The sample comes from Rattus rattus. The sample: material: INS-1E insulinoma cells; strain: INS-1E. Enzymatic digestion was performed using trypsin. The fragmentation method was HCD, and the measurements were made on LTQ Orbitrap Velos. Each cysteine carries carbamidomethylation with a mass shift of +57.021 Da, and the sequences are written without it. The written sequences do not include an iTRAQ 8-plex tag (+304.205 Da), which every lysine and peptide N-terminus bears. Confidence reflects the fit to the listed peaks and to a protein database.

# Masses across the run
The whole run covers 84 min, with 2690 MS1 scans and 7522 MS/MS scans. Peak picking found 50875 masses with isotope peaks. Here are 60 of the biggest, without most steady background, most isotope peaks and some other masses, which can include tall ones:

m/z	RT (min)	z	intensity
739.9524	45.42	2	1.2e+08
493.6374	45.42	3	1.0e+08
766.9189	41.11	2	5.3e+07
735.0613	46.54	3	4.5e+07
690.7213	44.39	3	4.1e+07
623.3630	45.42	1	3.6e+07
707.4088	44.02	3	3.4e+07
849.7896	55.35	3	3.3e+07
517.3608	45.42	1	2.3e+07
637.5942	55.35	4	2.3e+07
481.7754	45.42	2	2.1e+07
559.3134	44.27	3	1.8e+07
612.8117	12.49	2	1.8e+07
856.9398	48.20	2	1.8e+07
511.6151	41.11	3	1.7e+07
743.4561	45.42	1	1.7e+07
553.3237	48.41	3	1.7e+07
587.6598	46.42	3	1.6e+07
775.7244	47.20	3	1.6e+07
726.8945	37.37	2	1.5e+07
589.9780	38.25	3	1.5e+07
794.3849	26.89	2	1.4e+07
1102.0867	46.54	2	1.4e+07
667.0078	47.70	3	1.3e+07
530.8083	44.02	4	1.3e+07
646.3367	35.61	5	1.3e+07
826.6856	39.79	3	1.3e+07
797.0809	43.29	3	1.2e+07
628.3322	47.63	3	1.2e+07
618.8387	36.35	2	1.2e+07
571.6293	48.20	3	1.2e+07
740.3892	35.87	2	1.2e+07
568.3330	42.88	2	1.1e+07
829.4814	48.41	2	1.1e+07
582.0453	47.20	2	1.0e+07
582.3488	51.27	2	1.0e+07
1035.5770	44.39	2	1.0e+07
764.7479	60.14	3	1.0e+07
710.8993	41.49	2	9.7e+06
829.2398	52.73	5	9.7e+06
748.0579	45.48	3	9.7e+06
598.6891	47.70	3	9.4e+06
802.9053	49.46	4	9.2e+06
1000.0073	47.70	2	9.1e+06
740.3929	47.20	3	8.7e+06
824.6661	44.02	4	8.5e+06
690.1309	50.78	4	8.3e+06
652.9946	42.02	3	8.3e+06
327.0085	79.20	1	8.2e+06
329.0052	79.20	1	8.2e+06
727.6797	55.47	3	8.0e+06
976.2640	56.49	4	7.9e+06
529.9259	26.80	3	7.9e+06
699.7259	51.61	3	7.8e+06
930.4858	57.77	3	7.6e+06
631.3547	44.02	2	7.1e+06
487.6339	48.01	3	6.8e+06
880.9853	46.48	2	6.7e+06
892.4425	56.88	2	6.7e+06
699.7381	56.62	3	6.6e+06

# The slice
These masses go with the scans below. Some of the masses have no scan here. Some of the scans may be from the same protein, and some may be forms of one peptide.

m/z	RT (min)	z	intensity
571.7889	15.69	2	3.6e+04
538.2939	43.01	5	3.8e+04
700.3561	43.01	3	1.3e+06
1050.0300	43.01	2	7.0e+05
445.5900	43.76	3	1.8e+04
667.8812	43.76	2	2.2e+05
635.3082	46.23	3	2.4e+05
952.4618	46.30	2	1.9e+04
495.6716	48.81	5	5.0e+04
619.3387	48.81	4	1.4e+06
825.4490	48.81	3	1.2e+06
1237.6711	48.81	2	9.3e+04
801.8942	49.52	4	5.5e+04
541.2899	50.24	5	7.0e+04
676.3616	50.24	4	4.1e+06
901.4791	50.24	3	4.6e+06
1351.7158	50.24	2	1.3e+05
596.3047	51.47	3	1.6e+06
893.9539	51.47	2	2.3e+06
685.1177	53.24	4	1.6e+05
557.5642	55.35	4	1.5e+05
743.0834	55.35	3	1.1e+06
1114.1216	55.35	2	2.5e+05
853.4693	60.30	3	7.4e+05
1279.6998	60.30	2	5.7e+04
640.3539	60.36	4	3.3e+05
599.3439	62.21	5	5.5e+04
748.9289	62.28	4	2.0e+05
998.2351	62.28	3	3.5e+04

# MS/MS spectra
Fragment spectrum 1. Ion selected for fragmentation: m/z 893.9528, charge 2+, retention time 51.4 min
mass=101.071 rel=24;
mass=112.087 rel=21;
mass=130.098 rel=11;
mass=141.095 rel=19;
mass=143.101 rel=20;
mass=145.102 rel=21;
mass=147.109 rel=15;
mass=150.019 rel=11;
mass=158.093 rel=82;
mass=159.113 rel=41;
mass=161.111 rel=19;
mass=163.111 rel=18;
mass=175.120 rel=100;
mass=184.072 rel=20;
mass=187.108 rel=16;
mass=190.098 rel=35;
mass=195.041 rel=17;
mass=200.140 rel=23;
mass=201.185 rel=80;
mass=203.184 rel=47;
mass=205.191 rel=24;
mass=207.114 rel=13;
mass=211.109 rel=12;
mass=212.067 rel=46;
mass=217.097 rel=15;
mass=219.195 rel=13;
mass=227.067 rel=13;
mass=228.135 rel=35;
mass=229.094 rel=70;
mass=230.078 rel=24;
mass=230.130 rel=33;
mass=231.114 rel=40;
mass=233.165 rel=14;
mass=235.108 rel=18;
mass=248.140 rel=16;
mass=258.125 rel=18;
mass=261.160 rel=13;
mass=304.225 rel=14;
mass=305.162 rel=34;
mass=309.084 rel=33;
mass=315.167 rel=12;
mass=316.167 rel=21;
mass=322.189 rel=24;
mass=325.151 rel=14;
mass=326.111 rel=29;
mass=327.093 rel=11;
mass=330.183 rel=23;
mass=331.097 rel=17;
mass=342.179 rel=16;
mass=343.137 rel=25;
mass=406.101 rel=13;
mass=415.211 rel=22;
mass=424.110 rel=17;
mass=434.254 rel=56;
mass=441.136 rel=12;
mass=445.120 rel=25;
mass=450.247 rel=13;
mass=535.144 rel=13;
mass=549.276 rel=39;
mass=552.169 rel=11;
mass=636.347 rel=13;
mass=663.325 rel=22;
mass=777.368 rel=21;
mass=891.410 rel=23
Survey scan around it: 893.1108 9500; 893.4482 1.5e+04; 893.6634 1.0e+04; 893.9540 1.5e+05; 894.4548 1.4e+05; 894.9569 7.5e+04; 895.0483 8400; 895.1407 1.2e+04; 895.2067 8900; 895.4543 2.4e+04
Annotation: 175.120 = y1 +R | 322.189 = y2 +F | 450.247 = y3 +Q | 636.347 = y5 +SV | 434.254 = b1 +E | 549.276 = b2 +D | 663.325 = b3 +N | 777.368 = b4 +N | 891.410 = b5 +N | 158.093 = y1-NH3 | 305.162 = y2-NH3 | 315.167 = internal SVQ | 342.179 = internal NNL | 343.137 = internal NNN | 101.071 = Imm-Q | 112.087 = Imm-R-NH3
ID: EDNNNLFSVQFR (prob. 0.99)

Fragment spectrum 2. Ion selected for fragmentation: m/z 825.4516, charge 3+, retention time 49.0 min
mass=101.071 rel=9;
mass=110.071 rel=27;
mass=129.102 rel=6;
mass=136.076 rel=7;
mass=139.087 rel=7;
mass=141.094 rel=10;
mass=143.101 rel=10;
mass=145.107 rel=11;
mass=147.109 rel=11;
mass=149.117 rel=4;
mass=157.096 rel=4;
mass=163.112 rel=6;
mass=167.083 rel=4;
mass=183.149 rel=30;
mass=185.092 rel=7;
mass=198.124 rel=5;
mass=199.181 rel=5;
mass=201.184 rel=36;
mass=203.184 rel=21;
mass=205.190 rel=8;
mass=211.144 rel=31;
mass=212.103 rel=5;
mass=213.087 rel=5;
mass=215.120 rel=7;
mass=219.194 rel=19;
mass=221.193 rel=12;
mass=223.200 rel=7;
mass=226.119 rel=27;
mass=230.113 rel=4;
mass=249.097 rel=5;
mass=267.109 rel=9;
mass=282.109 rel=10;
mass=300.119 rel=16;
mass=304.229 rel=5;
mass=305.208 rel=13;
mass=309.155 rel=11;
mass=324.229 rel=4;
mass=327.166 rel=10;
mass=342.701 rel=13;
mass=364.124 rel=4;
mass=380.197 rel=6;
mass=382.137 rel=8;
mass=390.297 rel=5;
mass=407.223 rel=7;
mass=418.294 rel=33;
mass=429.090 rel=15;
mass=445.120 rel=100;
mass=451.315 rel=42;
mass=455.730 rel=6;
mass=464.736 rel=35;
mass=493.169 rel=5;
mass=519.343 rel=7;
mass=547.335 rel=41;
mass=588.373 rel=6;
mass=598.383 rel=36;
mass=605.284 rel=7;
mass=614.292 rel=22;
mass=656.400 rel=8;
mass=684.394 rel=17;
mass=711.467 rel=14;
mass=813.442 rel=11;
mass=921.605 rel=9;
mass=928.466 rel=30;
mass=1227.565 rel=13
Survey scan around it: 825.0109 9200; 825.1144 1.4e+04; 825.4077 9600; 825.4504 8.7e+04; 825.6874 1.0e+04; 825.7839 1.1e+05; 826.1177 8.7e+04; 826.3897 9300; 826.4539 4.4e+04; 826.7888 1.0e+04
Annotation: 451.315 = y1 +K | 598.383 = y2 +F | 711.467 = y3 +I | 921.605 = y5 +PL | 418.294 = b1 +L | 547.335 = b2 +E | 684.394 = b3 +H | 342.701 = b3++ | 813.442 = b4 +E | 407.223 = b4++ | 928.466 = b5 +D | 464.736 = b5++ | 1227.565 = b8 +PSD | 614.292 = b8++ | 455.730 = b5-H2O++ | 605.284 = b8-H2O++ | 390.297 = a1 | 519.343 = a2 | 656.400 = a3 | 157.096 = internal PS-CO | 167.083 = internal PS-H2O | 183.149 = internal PL-CO | 185.092 = internal PS | 198.124 = internal PQ-CO | 211.144 = internal PL | 212.103 = internal QT-H2O | 213.087 = internal DP | 226.119 = internal PQ | 230.113 = internal QT | 249.097 = internal EH-H2O | 267.109 = internal EH | 282.109 = internal DPS-H2O | 300.119 = internal DPS | 309.155 = internal PQT-H2O | 324.229 = internal PLI | 327.166 = internal PQT | 364.124 = internal HED-H2O | 382.137 = internal HED | 101.071 = Imm-Q | 110.071 = Imm-H | 305.208 = intact tag
ID: LEHEDPSDPQTPLIFK (prob. 0.99)

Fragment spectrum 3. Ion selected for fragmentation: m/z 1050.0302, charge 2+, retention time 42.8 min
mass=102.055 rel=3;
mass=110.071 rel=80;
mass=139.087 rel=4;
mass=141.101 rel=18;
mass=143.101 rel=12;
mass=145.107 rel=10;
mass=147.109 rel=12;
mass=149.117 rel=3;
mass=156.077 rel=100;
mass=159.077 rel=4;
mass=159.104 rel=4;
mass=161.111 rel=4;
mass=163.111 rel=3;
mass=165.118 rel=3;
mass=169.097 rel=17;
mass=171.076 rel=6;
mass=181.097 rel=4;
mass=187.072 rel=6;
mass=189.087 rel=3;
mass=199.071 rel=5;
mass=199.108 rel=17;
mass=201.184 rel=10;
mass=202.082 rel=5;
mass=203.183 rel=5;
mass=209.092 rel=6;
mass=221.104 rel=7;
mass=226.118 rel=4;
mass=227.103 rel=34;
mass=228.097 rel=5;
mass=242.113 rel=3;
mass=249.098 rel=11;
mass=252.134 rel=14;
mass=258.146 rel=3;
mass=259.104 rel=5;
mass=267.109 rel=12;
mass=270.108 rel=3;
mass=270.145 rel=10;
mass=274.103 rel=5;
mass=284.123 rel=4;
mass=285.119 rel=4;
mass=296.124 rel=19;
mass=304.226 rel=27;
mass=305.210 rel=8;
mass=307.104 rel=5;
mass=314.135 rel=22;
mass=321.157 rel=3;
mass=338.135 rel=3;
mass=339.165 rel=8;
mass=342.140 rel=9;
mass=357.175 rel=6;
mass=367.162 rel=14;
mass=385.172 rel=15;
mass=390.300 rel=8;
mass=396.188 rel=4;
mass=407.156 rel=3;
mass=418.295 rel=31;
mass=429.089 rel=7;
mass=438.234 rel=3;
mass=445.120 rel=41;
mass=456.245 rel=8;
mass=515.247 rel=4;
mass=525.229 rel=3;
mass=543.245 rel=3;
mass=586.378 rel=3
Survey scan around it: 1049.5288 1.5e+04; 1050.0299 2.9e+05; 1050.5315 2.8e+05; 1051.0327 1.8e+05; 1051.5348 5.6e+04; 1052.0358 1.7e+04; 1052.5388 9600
Annotation: 156.077 = y1 +H | 285.119 = y2 +E | 342.140 = y3 +G | 418.295 = b1 +L | 586.378 = b3 +PA | 267.109 = y2-H2O | 390.300 = a1 | 252.134 = internal PAT-H2O | 258.146 = internal SAV | 259.104 = internal SNG | 270.145 = internal PAT | 274.103 = internal SGE | 284.123 = internal GEP | 296.124 = internal PES-H2O | 314.135 = internal PES | 357.175 = internal PATS | 385.172 = internal PESA | 543.245 = internal PATSGE | 102.055 = Imm-E | 110.071 = Imm-H | 305.210 = intact tag
ID: LPATSGEPESAVISNGEH (prob. 0.90)

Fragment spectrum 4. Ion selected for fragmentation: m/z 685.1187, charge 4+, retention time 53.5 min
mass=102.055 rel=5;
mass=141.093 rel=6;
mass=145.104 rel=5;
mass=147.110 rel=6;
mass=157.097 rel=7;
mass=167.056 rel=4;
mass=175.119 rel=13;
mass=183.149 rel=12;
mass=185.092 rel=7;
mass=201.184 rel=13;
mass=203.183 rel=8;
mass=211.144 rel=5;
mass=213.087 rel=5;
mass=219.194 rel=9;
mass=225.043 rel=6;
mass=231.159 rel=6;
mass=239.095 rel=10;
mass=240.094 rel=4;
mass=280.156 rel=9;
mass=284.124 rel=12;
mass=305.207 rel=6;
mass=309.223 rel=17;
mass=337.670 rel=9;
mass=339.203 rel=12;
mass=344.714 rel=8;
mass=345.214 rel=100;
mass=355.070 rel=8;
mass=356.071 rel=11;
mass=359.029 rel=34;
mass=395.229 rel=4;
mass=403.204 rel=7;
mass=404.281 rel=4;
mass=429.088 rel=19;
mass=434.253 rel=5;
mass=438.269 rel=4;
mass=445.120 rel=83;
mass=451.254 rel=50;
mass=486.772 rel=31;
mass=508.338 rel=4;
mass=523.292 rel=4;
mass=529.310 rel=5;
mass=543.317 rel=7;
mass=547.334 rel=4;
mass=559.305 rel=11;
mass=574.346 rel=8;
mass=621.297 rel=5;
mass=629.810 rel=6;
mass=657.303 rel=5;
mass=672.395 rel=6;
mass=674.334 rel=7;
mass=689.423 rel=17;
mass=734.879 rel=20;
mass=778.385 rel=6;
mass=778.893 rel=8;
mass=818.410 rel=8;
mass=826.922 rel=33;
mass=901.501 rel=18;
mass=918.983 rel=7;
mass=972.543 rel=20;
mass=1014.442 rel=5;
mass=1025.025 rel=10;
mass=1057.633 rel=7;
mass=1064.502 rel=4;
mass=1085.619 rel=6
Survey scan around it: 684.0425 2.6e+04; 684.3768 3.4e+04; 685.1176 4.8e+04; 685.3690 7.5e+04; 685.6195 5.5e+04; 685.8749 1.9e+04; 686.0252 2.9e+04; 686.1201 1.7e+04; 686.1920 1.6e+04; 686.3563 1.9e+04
Annotation: 175.119 = y1 +R | 403.204 = y3 +NN | 559.305 = y4 +R | 280.156 = y4++ | 674.334 = y5 +D | 337.670 = y5++ | 629.810 = y10++ | 734.879 = y12++ +PI | 778.385 = y13++ +S | 826.922 = y14++ +P | 918.983 = y16++ +AI | 1025.025 = y18++ +PD | 231.159 = b1++ +R | 689.423 = b3 +LD | 345.214 = b3++ | 901.501 = b5 +PD | 451.254 = b5++ | 972.543 = b6 +A | 486.772 = b6++ | 1085.619 = b7 +I | 543.317 = b7++ | 657.303 = y5-NH3 | 1014.442 = y8-NH3 | 621.297 = y10-NH3++ | 818.410 = y14-NH3++ | 672.395 = b3-NH3 | 1057.633 = a7 | 157.097 = internal PS-CO | 183.149 = internal IP-CO | 185.092 = internal PS | 211.144 = internal IP | 213.087 = internal DP | 284.124 = internal PDA | 339.203 = internal PIQ | 395.229 = internal IPSP | 438.269 = internal PIQV | 523.292 = internal PSPIQ | 102.055 = Imm-E | 305.207 = intact tag | 778.893 = y13++ isotope
ID: RLDPDAIPSPIQVIEDDRNNR (prob. 0.50); or RIDPDAIPSPIQVIEDDRNNR (prob. 0.50)
The I/L forms fit the peaks equally well.

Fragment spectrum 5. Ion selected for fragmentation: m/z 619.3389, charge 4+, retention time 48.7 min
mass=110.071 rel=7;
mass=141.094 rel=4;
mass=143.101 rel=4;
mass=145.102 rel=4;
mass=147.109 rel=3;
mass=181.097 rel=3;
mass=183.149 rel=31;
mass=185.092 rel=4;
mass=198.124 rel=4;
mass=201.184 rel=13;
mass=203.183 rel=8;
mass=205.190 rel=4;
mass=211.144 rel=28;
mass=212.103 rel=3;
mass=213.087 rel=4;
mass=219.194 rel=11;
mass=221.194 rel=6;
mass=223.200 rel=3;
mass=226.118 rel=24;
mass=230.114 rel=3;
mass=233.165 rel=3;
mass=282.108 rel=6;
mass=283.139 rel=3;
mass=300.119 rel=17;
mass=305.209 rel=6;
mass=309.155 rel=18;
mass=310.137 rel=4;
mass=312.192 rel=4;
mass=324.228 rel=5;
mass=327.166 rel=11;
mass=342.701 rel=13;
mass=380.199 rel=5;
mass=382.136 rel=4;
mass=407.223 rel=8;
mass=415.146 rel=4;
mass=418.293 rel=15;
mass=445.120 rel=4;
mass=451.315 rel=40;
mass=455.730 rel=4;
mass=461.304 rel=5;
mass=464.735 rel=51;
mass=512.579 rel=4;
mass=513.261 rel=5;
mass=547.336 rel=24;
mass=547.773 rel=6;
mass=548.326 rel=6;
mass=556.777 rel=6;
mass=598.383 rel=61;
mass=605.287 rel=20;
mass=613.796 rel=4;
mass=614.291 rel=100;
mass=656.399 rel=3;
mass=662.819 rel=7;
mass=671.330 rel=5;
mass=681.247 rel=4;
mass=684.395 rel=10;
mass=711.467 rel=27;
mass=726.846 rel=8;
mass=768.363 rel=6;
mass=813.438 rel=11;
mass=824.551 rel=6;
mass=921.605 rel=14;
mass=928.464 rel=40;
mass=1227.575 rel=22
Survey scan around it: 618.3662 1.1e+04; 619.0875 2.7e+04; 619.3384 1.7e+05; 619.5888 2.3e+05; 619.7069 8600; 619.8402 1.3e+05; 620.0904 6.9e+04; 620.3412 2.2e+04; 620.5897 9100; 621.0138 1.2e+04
Same neutral mass as scan 2, in a different charge state and at about the same time. The peaks in common include that scan's b5, b5++, b8, b8++, y1, y2, y3 and y5.
Annotation: 451.315 = y1 +K | 598.383 = y2 +F | 711.467 = y3 +I | 824.551 = y4 +L | 921.605 = y5 +P | 461.304 = y5++ | 418.293 = b1 +L | 547.336 = b2 +E | 684.395 = b3 +H | 342.701 = b3++ | 813.438 = b4 +E | 407.223 = b4++ | 928.464 = b5 +D | 464.735 = b5++ | 513.261 = b6++ +P | 556.777 = b7++ +S | 1227.575 = b8 +D | 614.291 = b8++ | 662.819 = b9++ +P | 726.846 = b10++ +Q | 455.730 = b5-H2O++ | 547.773 = b7-H2O++ | 605.287 = b8-H2O++ | 768.363 = b11-H2O++ | 656.399 = a3 | 183.149 = internal PL-CO | 185.092 = internal PS | 198.124 = internal PQ-CO | 211.144 = internal PL | 212.103 = internal QT-H2O | 213.087 = internal DP | 226.118 = internal PQ | 230.114 = internal QT | 282.108 = internal DPS-H2O | 300.119 = internal DPS | 309.155 = internal PQT-H2O | 312.192 = internal TPL | 324.228 = internal PLI | 327.166 = internal PQT | 382.136 = internal HED | 415.146 = internal DPSD | 110.071 = Imm-H | 305.209 = intact tag
ID: LEHEDPSDPQTPLIFK (prob. 0.99)

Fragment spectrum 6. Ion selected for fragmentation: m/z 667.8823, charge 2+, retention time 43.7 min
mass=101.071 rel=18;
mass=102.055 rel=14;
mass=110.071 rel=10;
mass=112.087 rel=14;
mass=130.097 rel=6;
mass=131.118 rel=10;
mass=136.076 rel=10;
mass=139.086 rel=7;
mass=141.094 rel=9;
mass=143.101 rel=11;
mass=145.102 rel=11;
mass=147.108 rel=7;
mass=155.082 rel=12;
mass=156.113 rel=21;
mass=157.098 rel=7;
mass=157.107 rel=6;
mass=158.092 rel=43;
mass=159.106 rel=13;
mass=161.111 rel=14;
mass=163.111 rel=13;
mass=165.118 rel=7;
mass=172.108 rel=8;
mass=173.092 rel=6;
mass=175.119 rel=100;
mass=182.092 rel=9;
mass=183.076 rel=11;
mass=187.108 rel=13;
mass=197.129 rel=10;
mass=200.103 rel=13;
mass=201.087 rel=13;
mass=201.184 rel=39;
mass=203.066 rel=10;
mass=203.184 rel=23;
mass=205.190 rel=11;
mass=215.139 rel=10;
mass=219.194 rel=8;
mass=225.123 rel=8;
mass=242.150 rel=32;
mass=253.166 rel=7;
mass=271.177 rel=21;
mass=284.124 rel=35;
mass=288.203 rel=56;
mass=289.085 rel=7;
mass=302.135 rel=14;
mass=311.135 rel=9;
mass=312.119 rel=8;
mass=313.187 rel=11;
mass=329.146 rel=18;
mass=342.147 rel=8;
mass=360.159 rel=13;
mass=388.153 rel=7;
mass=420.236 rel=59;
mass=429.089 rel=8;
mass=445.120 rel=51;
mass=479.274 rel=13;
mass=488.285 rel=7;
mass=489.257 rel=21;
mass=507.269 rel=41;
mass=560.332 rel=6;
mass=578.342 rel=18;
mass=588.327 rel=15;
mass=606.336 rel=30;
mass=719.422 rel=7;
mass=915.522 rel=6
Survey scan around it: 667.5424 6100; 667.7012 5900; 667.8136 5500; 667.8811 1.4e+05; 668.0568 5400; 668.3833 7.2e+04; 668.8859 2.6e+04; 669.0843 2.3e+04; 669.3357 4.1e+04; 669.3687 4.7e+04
Annotation: 175.119 = y1 +R | 288.203 = y2 +L | 488.285 = y4 +AE | 915.522 = y8 | 420.236 = b1 +D | 507.269 = b2 +S | 606.336 = b3 +V | 719.422 = b4 +I | 157.107 = y1-H2O | 158.092 = y1-NH3 | 271.177 = y2-NH3 | 489.257 = b2-H2O | 588.327 = b3-H2O | 479.274 = a2 | 578.342 = a3 | 172.108 = internal QA-CO | 173.092 = internal AE-CO | 183.076 = internal AE-H2O | 187.108 = internal SV | 200.103 = internal QA | 201.087 = internal AE | 242.150 = internal IQ | 311.135 = internal QAE-H2O | 313.187 = internal IQA | 329.146 = internal QAE | 101.071 = Imm-Q | 102.055 = Imm-E | 112.087 = Imm-R-NH3
ID: DSVIQAELR (prob. 0.99)

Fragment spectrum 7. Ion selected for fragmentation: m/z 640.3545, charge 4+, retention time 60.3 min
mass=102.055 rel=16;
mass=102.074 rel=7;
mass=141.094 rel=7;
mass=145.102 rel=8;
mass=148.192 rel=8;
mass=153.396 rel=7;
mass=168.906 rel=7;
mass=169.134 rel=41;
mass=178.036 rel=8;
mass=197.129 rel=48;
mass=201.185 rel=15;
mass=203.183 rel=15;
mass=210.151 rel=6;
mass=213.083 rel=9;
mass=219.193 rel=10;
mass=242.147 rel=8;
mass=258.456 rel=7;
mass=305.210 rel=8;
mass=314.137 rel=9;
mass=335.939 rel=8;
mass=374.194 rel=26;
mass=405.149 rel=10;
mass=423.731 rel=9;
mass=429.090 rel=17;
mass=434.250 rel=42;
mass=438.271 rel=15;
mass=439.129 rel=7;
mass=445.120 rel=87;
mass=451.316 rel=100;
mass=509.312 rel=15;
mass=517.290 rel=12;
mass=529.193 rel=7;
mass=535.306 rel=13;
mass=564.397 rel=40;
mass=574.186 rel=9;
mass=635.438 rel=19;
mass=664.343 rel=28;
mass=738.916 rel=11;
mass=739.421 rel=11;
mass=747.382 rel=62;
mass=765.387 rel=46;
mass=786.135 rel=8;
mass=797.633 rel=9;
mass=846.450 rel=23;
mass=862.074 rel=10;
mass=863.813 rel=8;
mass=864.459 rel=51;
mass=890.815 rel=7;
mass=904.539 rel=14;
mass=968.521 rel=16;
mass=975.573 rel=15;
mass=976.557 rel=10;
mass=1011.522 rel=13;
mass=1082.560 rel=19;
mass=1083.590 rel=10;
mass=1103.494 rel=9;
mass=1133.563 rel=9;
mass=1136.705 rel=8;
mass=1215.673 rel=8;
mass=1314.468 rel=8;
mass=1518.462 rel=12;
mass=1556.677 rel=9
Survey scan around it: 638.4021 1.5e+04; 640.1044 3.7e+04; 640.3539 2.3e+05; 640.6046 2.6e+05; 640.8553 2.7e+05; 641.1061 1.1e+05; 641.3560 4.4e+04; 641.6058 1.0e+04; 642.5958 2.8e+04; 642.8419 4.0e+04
Annotation: 451.316 = y1 +K | 564.397 = y2 +L | 635.438 = y3 +A | 968.521 = y6 +GM[+15.9949]E | 738.916 = y11++ | 434.250 = b1 +E | 535.306 = b2 +T | 664.343 = b3 +E | 765.387 = b4 +T | 864.459 = b5 +V | 1011.522 = b6 +F | 1082.560 = b7 +A | 904.539 = y6-CH4SO | 975.573 = y7-CH4SO | 517.290 = b2-H2O | 747.382 = b4-H2O | 846.450 = b5-H2O | 169.134 = internal PV-CO | 197.129 = internal PV | 242.147 = internal IQ | 438.271 = internal PVIQ | 509.312 = internal PVIQA | 102.055 = Imm-E | 305.210 = intact tag | 739.421 = y11++ isotope
ID: ETETVFAPVIQAGM[+15.9949]EALK (prob. 0.99)

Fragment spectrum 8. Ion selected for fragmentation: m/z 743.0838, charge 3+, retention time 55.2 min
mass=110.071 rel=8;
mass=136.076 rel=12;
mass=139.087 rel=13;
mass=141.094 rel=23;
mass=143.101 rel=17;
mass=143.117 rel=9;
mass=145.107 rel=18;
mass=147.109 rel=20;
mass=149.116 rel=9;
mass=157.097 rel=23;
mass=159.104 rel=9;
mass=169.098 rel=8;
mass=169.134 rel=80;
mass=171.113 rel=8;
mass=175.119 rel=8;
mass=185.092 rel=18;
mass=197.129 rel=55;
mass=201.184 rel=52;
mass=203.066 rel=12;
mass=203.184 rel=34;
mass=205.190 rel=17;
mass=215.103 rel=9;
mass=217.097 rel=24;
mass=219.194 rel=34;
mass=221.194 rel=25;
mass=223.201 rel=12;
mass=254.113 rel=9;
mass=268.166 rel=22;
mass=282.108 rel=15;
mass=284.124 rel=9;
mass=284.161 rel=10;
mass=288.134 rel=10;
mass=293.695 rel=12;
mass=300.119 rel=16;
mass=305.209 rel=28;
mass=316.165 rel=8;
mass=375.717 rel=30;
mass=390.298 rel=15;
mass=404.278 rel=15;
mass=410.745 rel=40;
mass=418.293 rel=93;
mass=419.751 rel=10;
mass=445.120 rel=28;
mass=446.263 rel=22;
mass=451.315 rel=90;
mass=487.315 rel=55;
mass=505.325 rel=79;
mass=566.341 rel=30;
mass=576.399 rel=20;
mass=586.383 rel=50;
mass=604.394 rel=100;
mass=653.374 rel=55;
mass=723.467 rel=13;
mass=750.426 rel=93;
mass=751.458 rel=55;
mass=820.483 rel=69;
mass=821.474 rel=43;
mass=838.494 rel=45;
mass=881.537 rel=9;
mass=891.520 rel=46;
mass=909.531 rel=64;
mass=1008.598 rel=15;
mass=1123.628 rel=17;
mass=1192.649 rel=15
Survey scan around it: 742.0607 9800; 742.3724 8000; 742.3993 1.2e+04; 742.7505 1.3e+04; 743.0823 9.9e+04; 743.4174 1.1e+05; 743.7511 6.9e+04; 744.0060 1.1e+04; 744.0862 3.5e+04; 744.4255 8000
Annotation: 451.315 = y1 +K | 566.341 = y2 +D | 653.374 = y3 +S | 750.426 = y4 +P | 375.717 = y4++ | 418.293 = b1 +L | 505.325 = b2 +S | 604.394 = b3 +V | 751.458 = b4 +F | 838.494 = b5 +S | 909.531 = b6 +A | 1008.598 = b7 +V | 1123.628 = b8 +D | 487.315 = b2-H2O | 586.383 = b3-H2O | 820.483 = b5-H2O | 891.520 = b6-H2O | 1192.649 = b9-H2O | 390.298 = a1 | 576.399 = a3 | 723.467 = a4 | 881.537 = a6 | 143.117 = internal AV-CO | 157.097 = internal SP-CO | 169.098 = internal AP | 169.134 = internal PV-CO | 171.113 = internal AV | 185.092 = internal SP | 197.129 = internal PV | 203.066 = internal DS | 215.103 = internal VD | 268.166 = internal PVA | 282.108 = internal DSP-H2O | 284.161 = internal SPV | 300.119 = internal DSP | 305.209 = intact tag | 821.474 = b5-H2O isotope
ID: LSVFSAVDSPVAPSDK (prob. 0.99)

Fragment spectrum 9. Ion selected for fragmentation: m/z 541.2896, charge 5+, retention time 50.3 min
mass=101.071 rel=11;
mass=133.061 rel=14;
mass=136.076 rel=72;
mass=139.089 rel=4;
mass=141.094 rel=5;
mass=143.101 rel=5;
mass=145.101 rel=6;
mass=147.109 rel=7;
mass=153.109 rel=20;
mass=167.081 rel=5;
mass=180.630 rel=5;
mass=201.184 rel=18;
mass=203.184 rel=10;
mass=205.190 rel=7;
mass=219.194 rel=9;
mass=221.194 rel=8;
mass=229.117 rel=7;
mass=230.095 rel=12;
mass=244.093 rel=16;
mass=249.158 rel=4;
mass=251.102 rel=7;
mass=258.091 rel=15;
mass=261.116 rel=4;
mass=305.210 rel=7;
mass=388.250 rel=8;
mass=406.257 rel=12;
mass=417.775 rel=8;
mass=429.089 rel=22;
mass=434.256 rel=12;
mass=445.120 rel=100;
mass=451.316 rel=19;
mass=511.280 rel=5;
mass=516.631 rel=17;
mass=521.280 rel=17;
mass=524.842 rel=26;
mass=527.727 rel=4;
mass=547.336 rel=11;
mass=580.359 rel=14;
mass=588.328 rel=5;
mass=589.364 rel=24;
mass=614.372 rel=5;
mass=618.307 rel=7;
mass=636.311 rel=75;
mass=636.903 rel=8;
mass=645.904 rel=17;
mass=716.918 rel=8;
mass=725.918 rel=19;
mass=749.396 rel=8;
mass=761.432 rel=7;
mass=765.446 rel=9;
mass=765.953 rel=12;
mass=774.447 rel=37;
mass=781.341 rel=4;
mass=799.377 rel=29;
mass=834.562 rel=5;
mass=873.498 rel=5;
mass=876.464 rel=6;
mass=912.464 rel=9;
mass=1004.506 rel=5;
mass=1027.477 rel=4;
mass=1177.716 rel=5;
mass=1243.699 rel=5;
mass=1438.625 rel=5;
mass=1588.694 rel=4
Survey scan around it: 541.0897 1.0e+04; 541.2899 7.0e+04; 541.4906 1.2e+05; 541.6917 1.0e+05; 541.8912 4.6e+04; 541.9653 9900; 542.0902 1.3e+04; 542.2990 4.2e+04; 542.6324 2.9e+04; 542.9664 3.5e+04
Annotation: 451.316 = y1 +K | 417.775 = y4++ +NRI | 524.842 = y6++ +TI | 1177.716 = y7 +E | 589.364 = y7++ | 645.904 = y8++ +L | 725.918 = y9++ +C | 774.447 = y10++ +P | 516.631 = y10+++ | 406.257 = b1 +T | 521.280 = b2 +D | 636.311 = b3 +D | 799.377 = b4 +Y | 912.464 = b5 +L | 1027.477 = b6 +D | 580.359 = y7-H2O++ | 636.903 = y8-H2O++ | 716.918 = y9-H2O++ | 765.446 = y10-H2O++ | 618.307 = b3-H2O | 229.117 = internal LD | 230.095 = internal PC-CO | 244.093 = internal DQ | 258.091 = internal PC | 101.071 = Imm-Q | 136.076 = Imm-Y | 305.210 = intact tag | 765.953 = y10-H2O++ isotope
ID: TDDYLDQPCLETINRIK (prob. 0.99)

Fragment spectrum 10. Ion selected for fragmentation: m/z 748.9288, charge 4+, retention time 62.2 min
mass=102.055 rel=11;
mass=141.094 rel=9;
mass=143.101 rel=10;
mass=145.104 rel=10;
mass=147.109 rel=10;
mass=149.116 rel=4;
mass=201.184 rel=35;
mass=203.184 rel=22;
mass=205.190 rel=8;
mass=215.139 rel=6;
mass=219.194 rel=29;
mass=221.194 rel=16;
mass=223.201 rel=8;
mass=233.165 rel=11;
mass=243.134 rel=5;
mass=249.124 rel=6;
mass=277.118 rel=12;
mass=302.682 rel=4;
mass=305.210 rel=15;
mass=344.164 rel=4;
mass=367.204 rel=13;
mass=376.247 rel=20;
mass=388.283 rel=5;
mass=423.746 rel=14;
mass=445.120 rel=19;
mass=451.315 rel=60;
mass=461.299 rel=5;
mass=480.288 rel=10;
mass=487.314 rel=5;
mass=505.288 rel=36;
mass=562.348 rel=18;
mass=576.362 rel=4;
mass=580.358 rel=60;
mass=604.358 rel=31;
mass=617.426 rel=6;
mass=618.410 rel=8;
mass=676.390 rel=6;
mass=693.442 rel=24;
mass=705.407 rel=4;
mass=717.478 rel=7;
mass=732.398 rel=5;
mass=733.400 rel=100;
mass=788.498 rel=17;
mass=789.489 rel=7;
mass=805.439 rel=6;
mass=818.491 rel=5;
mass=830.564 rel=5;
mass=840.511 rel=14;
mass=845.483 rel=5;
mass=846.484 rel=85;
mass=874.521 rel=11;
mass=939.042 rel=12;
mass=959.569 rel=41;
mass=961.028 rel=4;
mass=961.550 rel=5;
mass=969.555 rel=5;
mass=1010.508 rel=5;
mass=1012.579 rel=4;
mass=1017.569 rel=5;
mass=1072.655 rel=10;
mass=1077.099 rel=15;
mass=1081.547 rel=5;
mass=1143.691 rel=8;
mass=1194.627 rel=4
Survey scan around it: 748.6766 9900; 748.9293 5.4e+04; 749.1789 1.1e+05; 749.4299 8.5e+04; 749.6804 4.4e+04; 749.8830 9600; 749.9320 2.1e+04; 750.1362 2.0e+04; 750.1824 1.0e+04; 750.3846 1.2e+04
Annotation: 451.315 = y1 +K | 580.358 = y2 +E | 693.442 = y3 +L | 840.511 = y4 +F | 969.555 = y5 +E | 961.028 = y11++ | 1017.569 = y12++ +L | 376.247 = b1 +A | 505.288 = b2 +E | 604.358 = b3 +V | 733.400 = b4 +E | 846.484 = b5 +L | 959.569 = b6 +I | 1072.655 = b7 +L | 1143.691 = b8 +A | 788.498 = b9++ +K | 874.521 = b11++ +GD | 939.042 = b12++ +E | 1012.579 = b13++ +F | 1077.099 = b14++ +E | 562.348 = y2-H2O | 576.362 = a3 | 705.407 = a4 | 818.491 = a5 | 215.139 = internal EL-CO | 243.134 = internal EL | 249.124 = internal EF-CO | 277.118 = internal EF | 617.426 = internal LAK | 676.390 = internal AKGD | 102.055 = Imm-E | 305.210 = intact tag
ID: AEVELILAKGDEFEFLEK (prob. 0.99)

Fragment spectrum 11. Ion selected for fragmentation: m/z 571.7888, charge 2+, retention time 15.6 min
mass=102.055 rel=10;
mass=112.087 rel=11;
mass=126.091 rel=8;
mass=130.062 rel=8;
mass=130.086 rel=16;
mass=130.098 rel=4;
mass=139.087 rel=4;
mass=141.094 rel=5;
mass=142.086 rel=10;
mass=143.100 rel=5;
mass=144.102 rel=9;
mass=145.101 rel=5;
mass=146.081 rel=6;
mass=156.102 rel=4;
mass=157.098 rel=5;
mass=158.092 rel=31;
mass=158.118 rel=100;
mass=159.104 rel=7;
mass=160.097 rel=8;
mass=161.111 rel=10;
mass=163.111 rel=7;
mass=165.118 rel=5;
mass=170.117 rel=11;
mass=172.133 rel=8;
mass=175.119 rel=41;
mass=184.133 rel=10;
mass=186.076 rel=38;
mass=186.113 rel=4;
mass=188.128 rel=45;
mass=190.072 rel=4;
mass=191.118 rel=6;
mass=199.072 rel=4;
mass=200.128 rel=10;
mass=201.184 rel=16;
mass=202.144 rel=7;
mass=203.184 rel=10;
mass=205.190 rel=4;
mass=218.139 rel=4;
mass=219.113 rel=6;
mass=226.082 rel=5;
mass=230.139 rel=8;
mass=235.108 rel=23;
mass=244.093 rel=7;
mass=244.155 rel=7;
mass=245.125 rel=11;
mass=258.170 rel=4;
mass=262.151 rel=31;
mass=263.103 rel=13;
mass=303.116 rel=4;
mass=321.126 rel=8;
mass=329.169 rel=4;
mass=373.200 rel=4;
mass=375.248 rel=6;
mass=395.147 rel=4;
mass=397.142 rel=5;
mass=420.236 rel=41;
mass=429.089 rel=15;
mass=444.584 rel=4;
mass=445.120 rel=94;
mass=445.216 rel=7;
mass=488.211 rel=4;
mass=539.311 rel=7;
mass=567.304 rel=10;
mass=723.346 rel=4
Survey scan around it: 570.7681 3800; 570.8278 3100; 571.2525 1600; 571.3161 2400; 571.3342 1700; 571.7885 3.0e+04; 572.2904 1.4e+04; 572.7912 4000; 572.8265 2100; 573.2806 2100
Annotation: 175.119 = y1 +R | 262.151 = y2 +S | 723.346 = y6 | 420.236 = b1 +D | 567.304 = b2 +F | 158.092 = y1-NH3 | 245.125 = y2-NH3 | 488.211 = y4-NH3 | 539.311 = a2 | 102.055 = Imm-E | 112.087 = Imm-R-NH3
ID: DFANESR (prob. 0.99)

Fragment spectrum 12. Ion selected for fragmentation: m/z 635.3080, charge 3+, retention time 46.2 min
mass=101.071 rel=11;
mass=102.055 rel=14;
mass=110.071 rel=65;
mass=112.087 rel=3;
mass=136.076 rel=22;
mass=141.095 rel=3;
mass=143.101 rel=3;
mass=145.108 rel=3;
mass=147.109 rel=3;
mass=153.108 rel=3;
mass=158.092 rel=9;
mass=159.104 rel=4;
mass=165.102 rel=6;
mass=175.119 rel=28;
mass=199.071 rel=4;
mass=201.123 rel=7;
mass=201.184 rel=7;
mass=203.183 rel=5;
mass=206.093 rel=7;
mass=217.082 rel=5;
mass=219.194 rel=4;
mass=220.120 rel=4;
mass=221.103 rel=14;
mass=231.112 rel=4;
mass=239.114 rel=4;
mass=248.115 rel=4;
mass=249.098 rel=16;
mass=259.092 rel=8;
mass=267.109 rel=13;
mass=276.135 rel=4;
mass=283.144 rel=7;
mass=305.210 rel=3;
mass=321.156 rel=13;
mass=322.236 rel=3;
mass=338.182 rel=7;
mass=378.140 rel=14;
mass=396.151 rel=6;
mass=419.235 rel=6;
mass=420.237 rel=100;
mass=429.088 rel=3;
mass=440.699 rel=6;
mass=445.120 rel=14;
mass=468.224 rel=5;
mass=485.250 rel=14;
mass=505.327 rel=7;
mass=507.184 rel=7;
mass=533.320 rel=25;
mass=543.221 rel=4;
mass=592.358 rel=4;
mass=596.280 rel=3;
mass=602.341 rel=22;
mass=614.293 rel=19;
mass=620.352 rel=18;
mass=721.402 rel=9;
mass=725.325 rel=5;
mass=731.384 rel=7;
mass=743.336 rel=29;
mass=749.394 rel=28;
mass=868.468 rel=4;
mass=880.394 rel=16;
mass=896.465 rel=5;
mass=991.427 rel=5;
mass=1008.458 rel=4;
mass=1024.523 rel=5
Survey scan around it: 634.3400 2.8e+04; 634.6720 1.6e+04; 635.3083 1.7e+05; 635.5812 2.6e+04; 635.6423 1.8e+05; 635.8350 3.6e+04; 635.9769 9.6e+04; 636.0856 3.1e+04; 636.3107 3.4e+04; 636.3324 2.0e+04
Annotation: 175.119 = y1 +R | 338.182 = y2 +Y | 485.250 = y3 +F | 614.293 = y4 +E | 743.336 = y5 +E | 880.394 = y6 +H | 440.699 = y6++ | 1008.458 = y7 +Q | 420.237 = b1 +D | 533.320 = b2 +I | 620.352 = b3 +S | 749.394 = b4 +E | 896.465 = b5 +F | 1024.523 = b6 +Q | 158.092 = y1-NH3 | 321.156 = y2-NH3 | 468.224 = y3-NH3 | 596.280 = y4-H2O | 725.325 = y5-H2O | 991.427 = y7-NH3 | 602.341 = b3-H2O | 731.384 = b4-H2O | 505.327 = a2 | 592.358 = a3 | 721.402 = a4 | 868.468 = a5 | 199.071 = internal SE-H2O | 201.123 = internal IS | 217.082 = internal SE | 239.114 = internal HE-CO | 249.098 = internal HE-H2O | 259.092 = internal EE | 267.109 = internal HE | 276.135 = internal FQ | 378.140 = internal HEE-H2O | 396.151 = internal HEE | 543.221 = internal HEEF | 101.071 = Imm-Q | 102.055 = Imm-E | 110.071 = Imm-H | 112.087 = Imm-R-NH3 | 136.076 = Imm-Y | 305.210 = intact tag
ID: DISEFQHEEFYR (prob. 0.99)

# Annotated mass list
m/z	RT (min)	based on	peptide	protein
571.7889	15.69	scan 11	DFANESR	Trap1
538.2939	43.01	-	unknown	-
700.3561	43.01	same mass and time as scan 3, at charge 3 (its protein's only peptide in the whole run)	LPATSGEPESAVISNGEH	Hmgcs1 (rests on one peptide)
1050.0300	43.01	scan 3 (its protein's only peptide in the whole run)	LPATSGEPESAVISNGEH	Hmgcs1 (rests on one peptide)
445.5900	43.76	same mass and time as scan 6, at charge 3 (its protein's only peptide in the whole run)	DSVIQAELR	Lrrc14 (rests on one peptide)
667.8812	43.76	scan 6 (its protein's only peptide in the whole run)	DSVIQAELR	Lrrc14 (rests on one peptide)
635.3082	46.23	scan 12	DISEFQHEEFYR	Trap1
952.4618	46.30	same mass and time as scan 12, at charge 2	DISEFQHEEFYR	Trap1
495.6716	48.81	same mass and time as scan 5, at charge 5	LEHEDPSDPQTPLIFK	Pitrm1
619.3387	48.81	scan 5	LEHEDPSDPQTPLIFK	Pitrm1
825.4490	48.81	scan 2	LEHEDPSDPQTPLIFK	Pitrm1
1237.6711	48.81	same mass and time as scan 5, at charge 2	LEHEDPSDPQTPLIFK	Pitrm1
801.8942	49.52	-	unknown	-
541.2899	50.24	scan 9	TDDYLDQPCLETINRIK	Gdi1
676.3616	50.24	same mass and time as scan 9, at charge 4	TDDYLDQPCLETINRIK	Gdi1
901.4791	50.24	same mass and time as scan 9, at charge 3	TDDYLDQPCLETINRIK	Gdi1
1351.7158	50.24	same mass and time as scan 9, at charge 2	TDDYLDQPCLETINRIK	Gdi1
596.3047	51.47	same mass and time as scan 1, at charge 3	EDNNNLFSVQFR	Pitrm1
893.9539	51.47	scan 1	EDNNNLFSVQFR	Pitrm1
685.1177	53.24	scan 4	RLDPDAIPSPIQVIEDDRNNR (I or L uncertain)	Sec24c
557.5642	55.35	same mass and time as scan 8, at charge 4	LSVFSAVDSPVAPSDK	Pitrm1
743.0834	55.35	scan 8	LSVFSAVDSPVAPSDK	Pitrm1
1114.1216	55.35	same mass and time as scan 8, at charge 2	LSVFSAVDSPVAPSDK	Pitrm1
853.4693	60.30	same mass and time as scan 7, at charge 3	ETETVFAPVIQAGM[+15.9949]EALK	Sec24c
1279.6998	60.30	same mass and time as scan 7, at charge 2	ETETVFAPVIQAGM[+15.9949]EALK	Sec24c
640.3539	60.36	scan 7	ETETVFAPVIQAGM[+15.9949]EALK	Sec24c
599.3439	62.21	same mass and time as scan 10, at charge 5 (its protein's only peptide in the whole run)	AEVELILAKGDEFEFLEK	Trim25 (rests on one peptide)
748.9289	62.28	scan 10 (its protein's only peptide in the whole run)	AEVELILAKGDEFEFLEK	Trim25 (rests on one peptide)
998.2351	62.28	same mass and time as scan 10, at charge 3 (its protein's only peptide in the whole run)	AEVELILAKGDEFEFLEK	Trim25 (rests on one peptide)

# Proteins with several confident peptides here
- Scans 1, 2, 5 and 8: 3 peptides of Presequence protease, mitochondrial (Pitrm1, A0A0G2K6D5, Rattus norvegicus). These scans cover residues 81-92, 183-198 and 955-970 of its 1035 residues.
- Scans 4 and 7: 2 peptides of SEC24 homolog C, COPII coat complex component (Sec24c, A0A0G2K626, Rattus norvegicus). These scans cover residues 344-364 and 638-655 of its 1118 residues.
- Scans 11 and 12: 2 peptides of Heat shock protein 75 kDa, mitochondrial (Trap1, Q5XHZ0, Rattus norvegicus). These scans cover residues 265-271 and 307-318 of its 706 residues.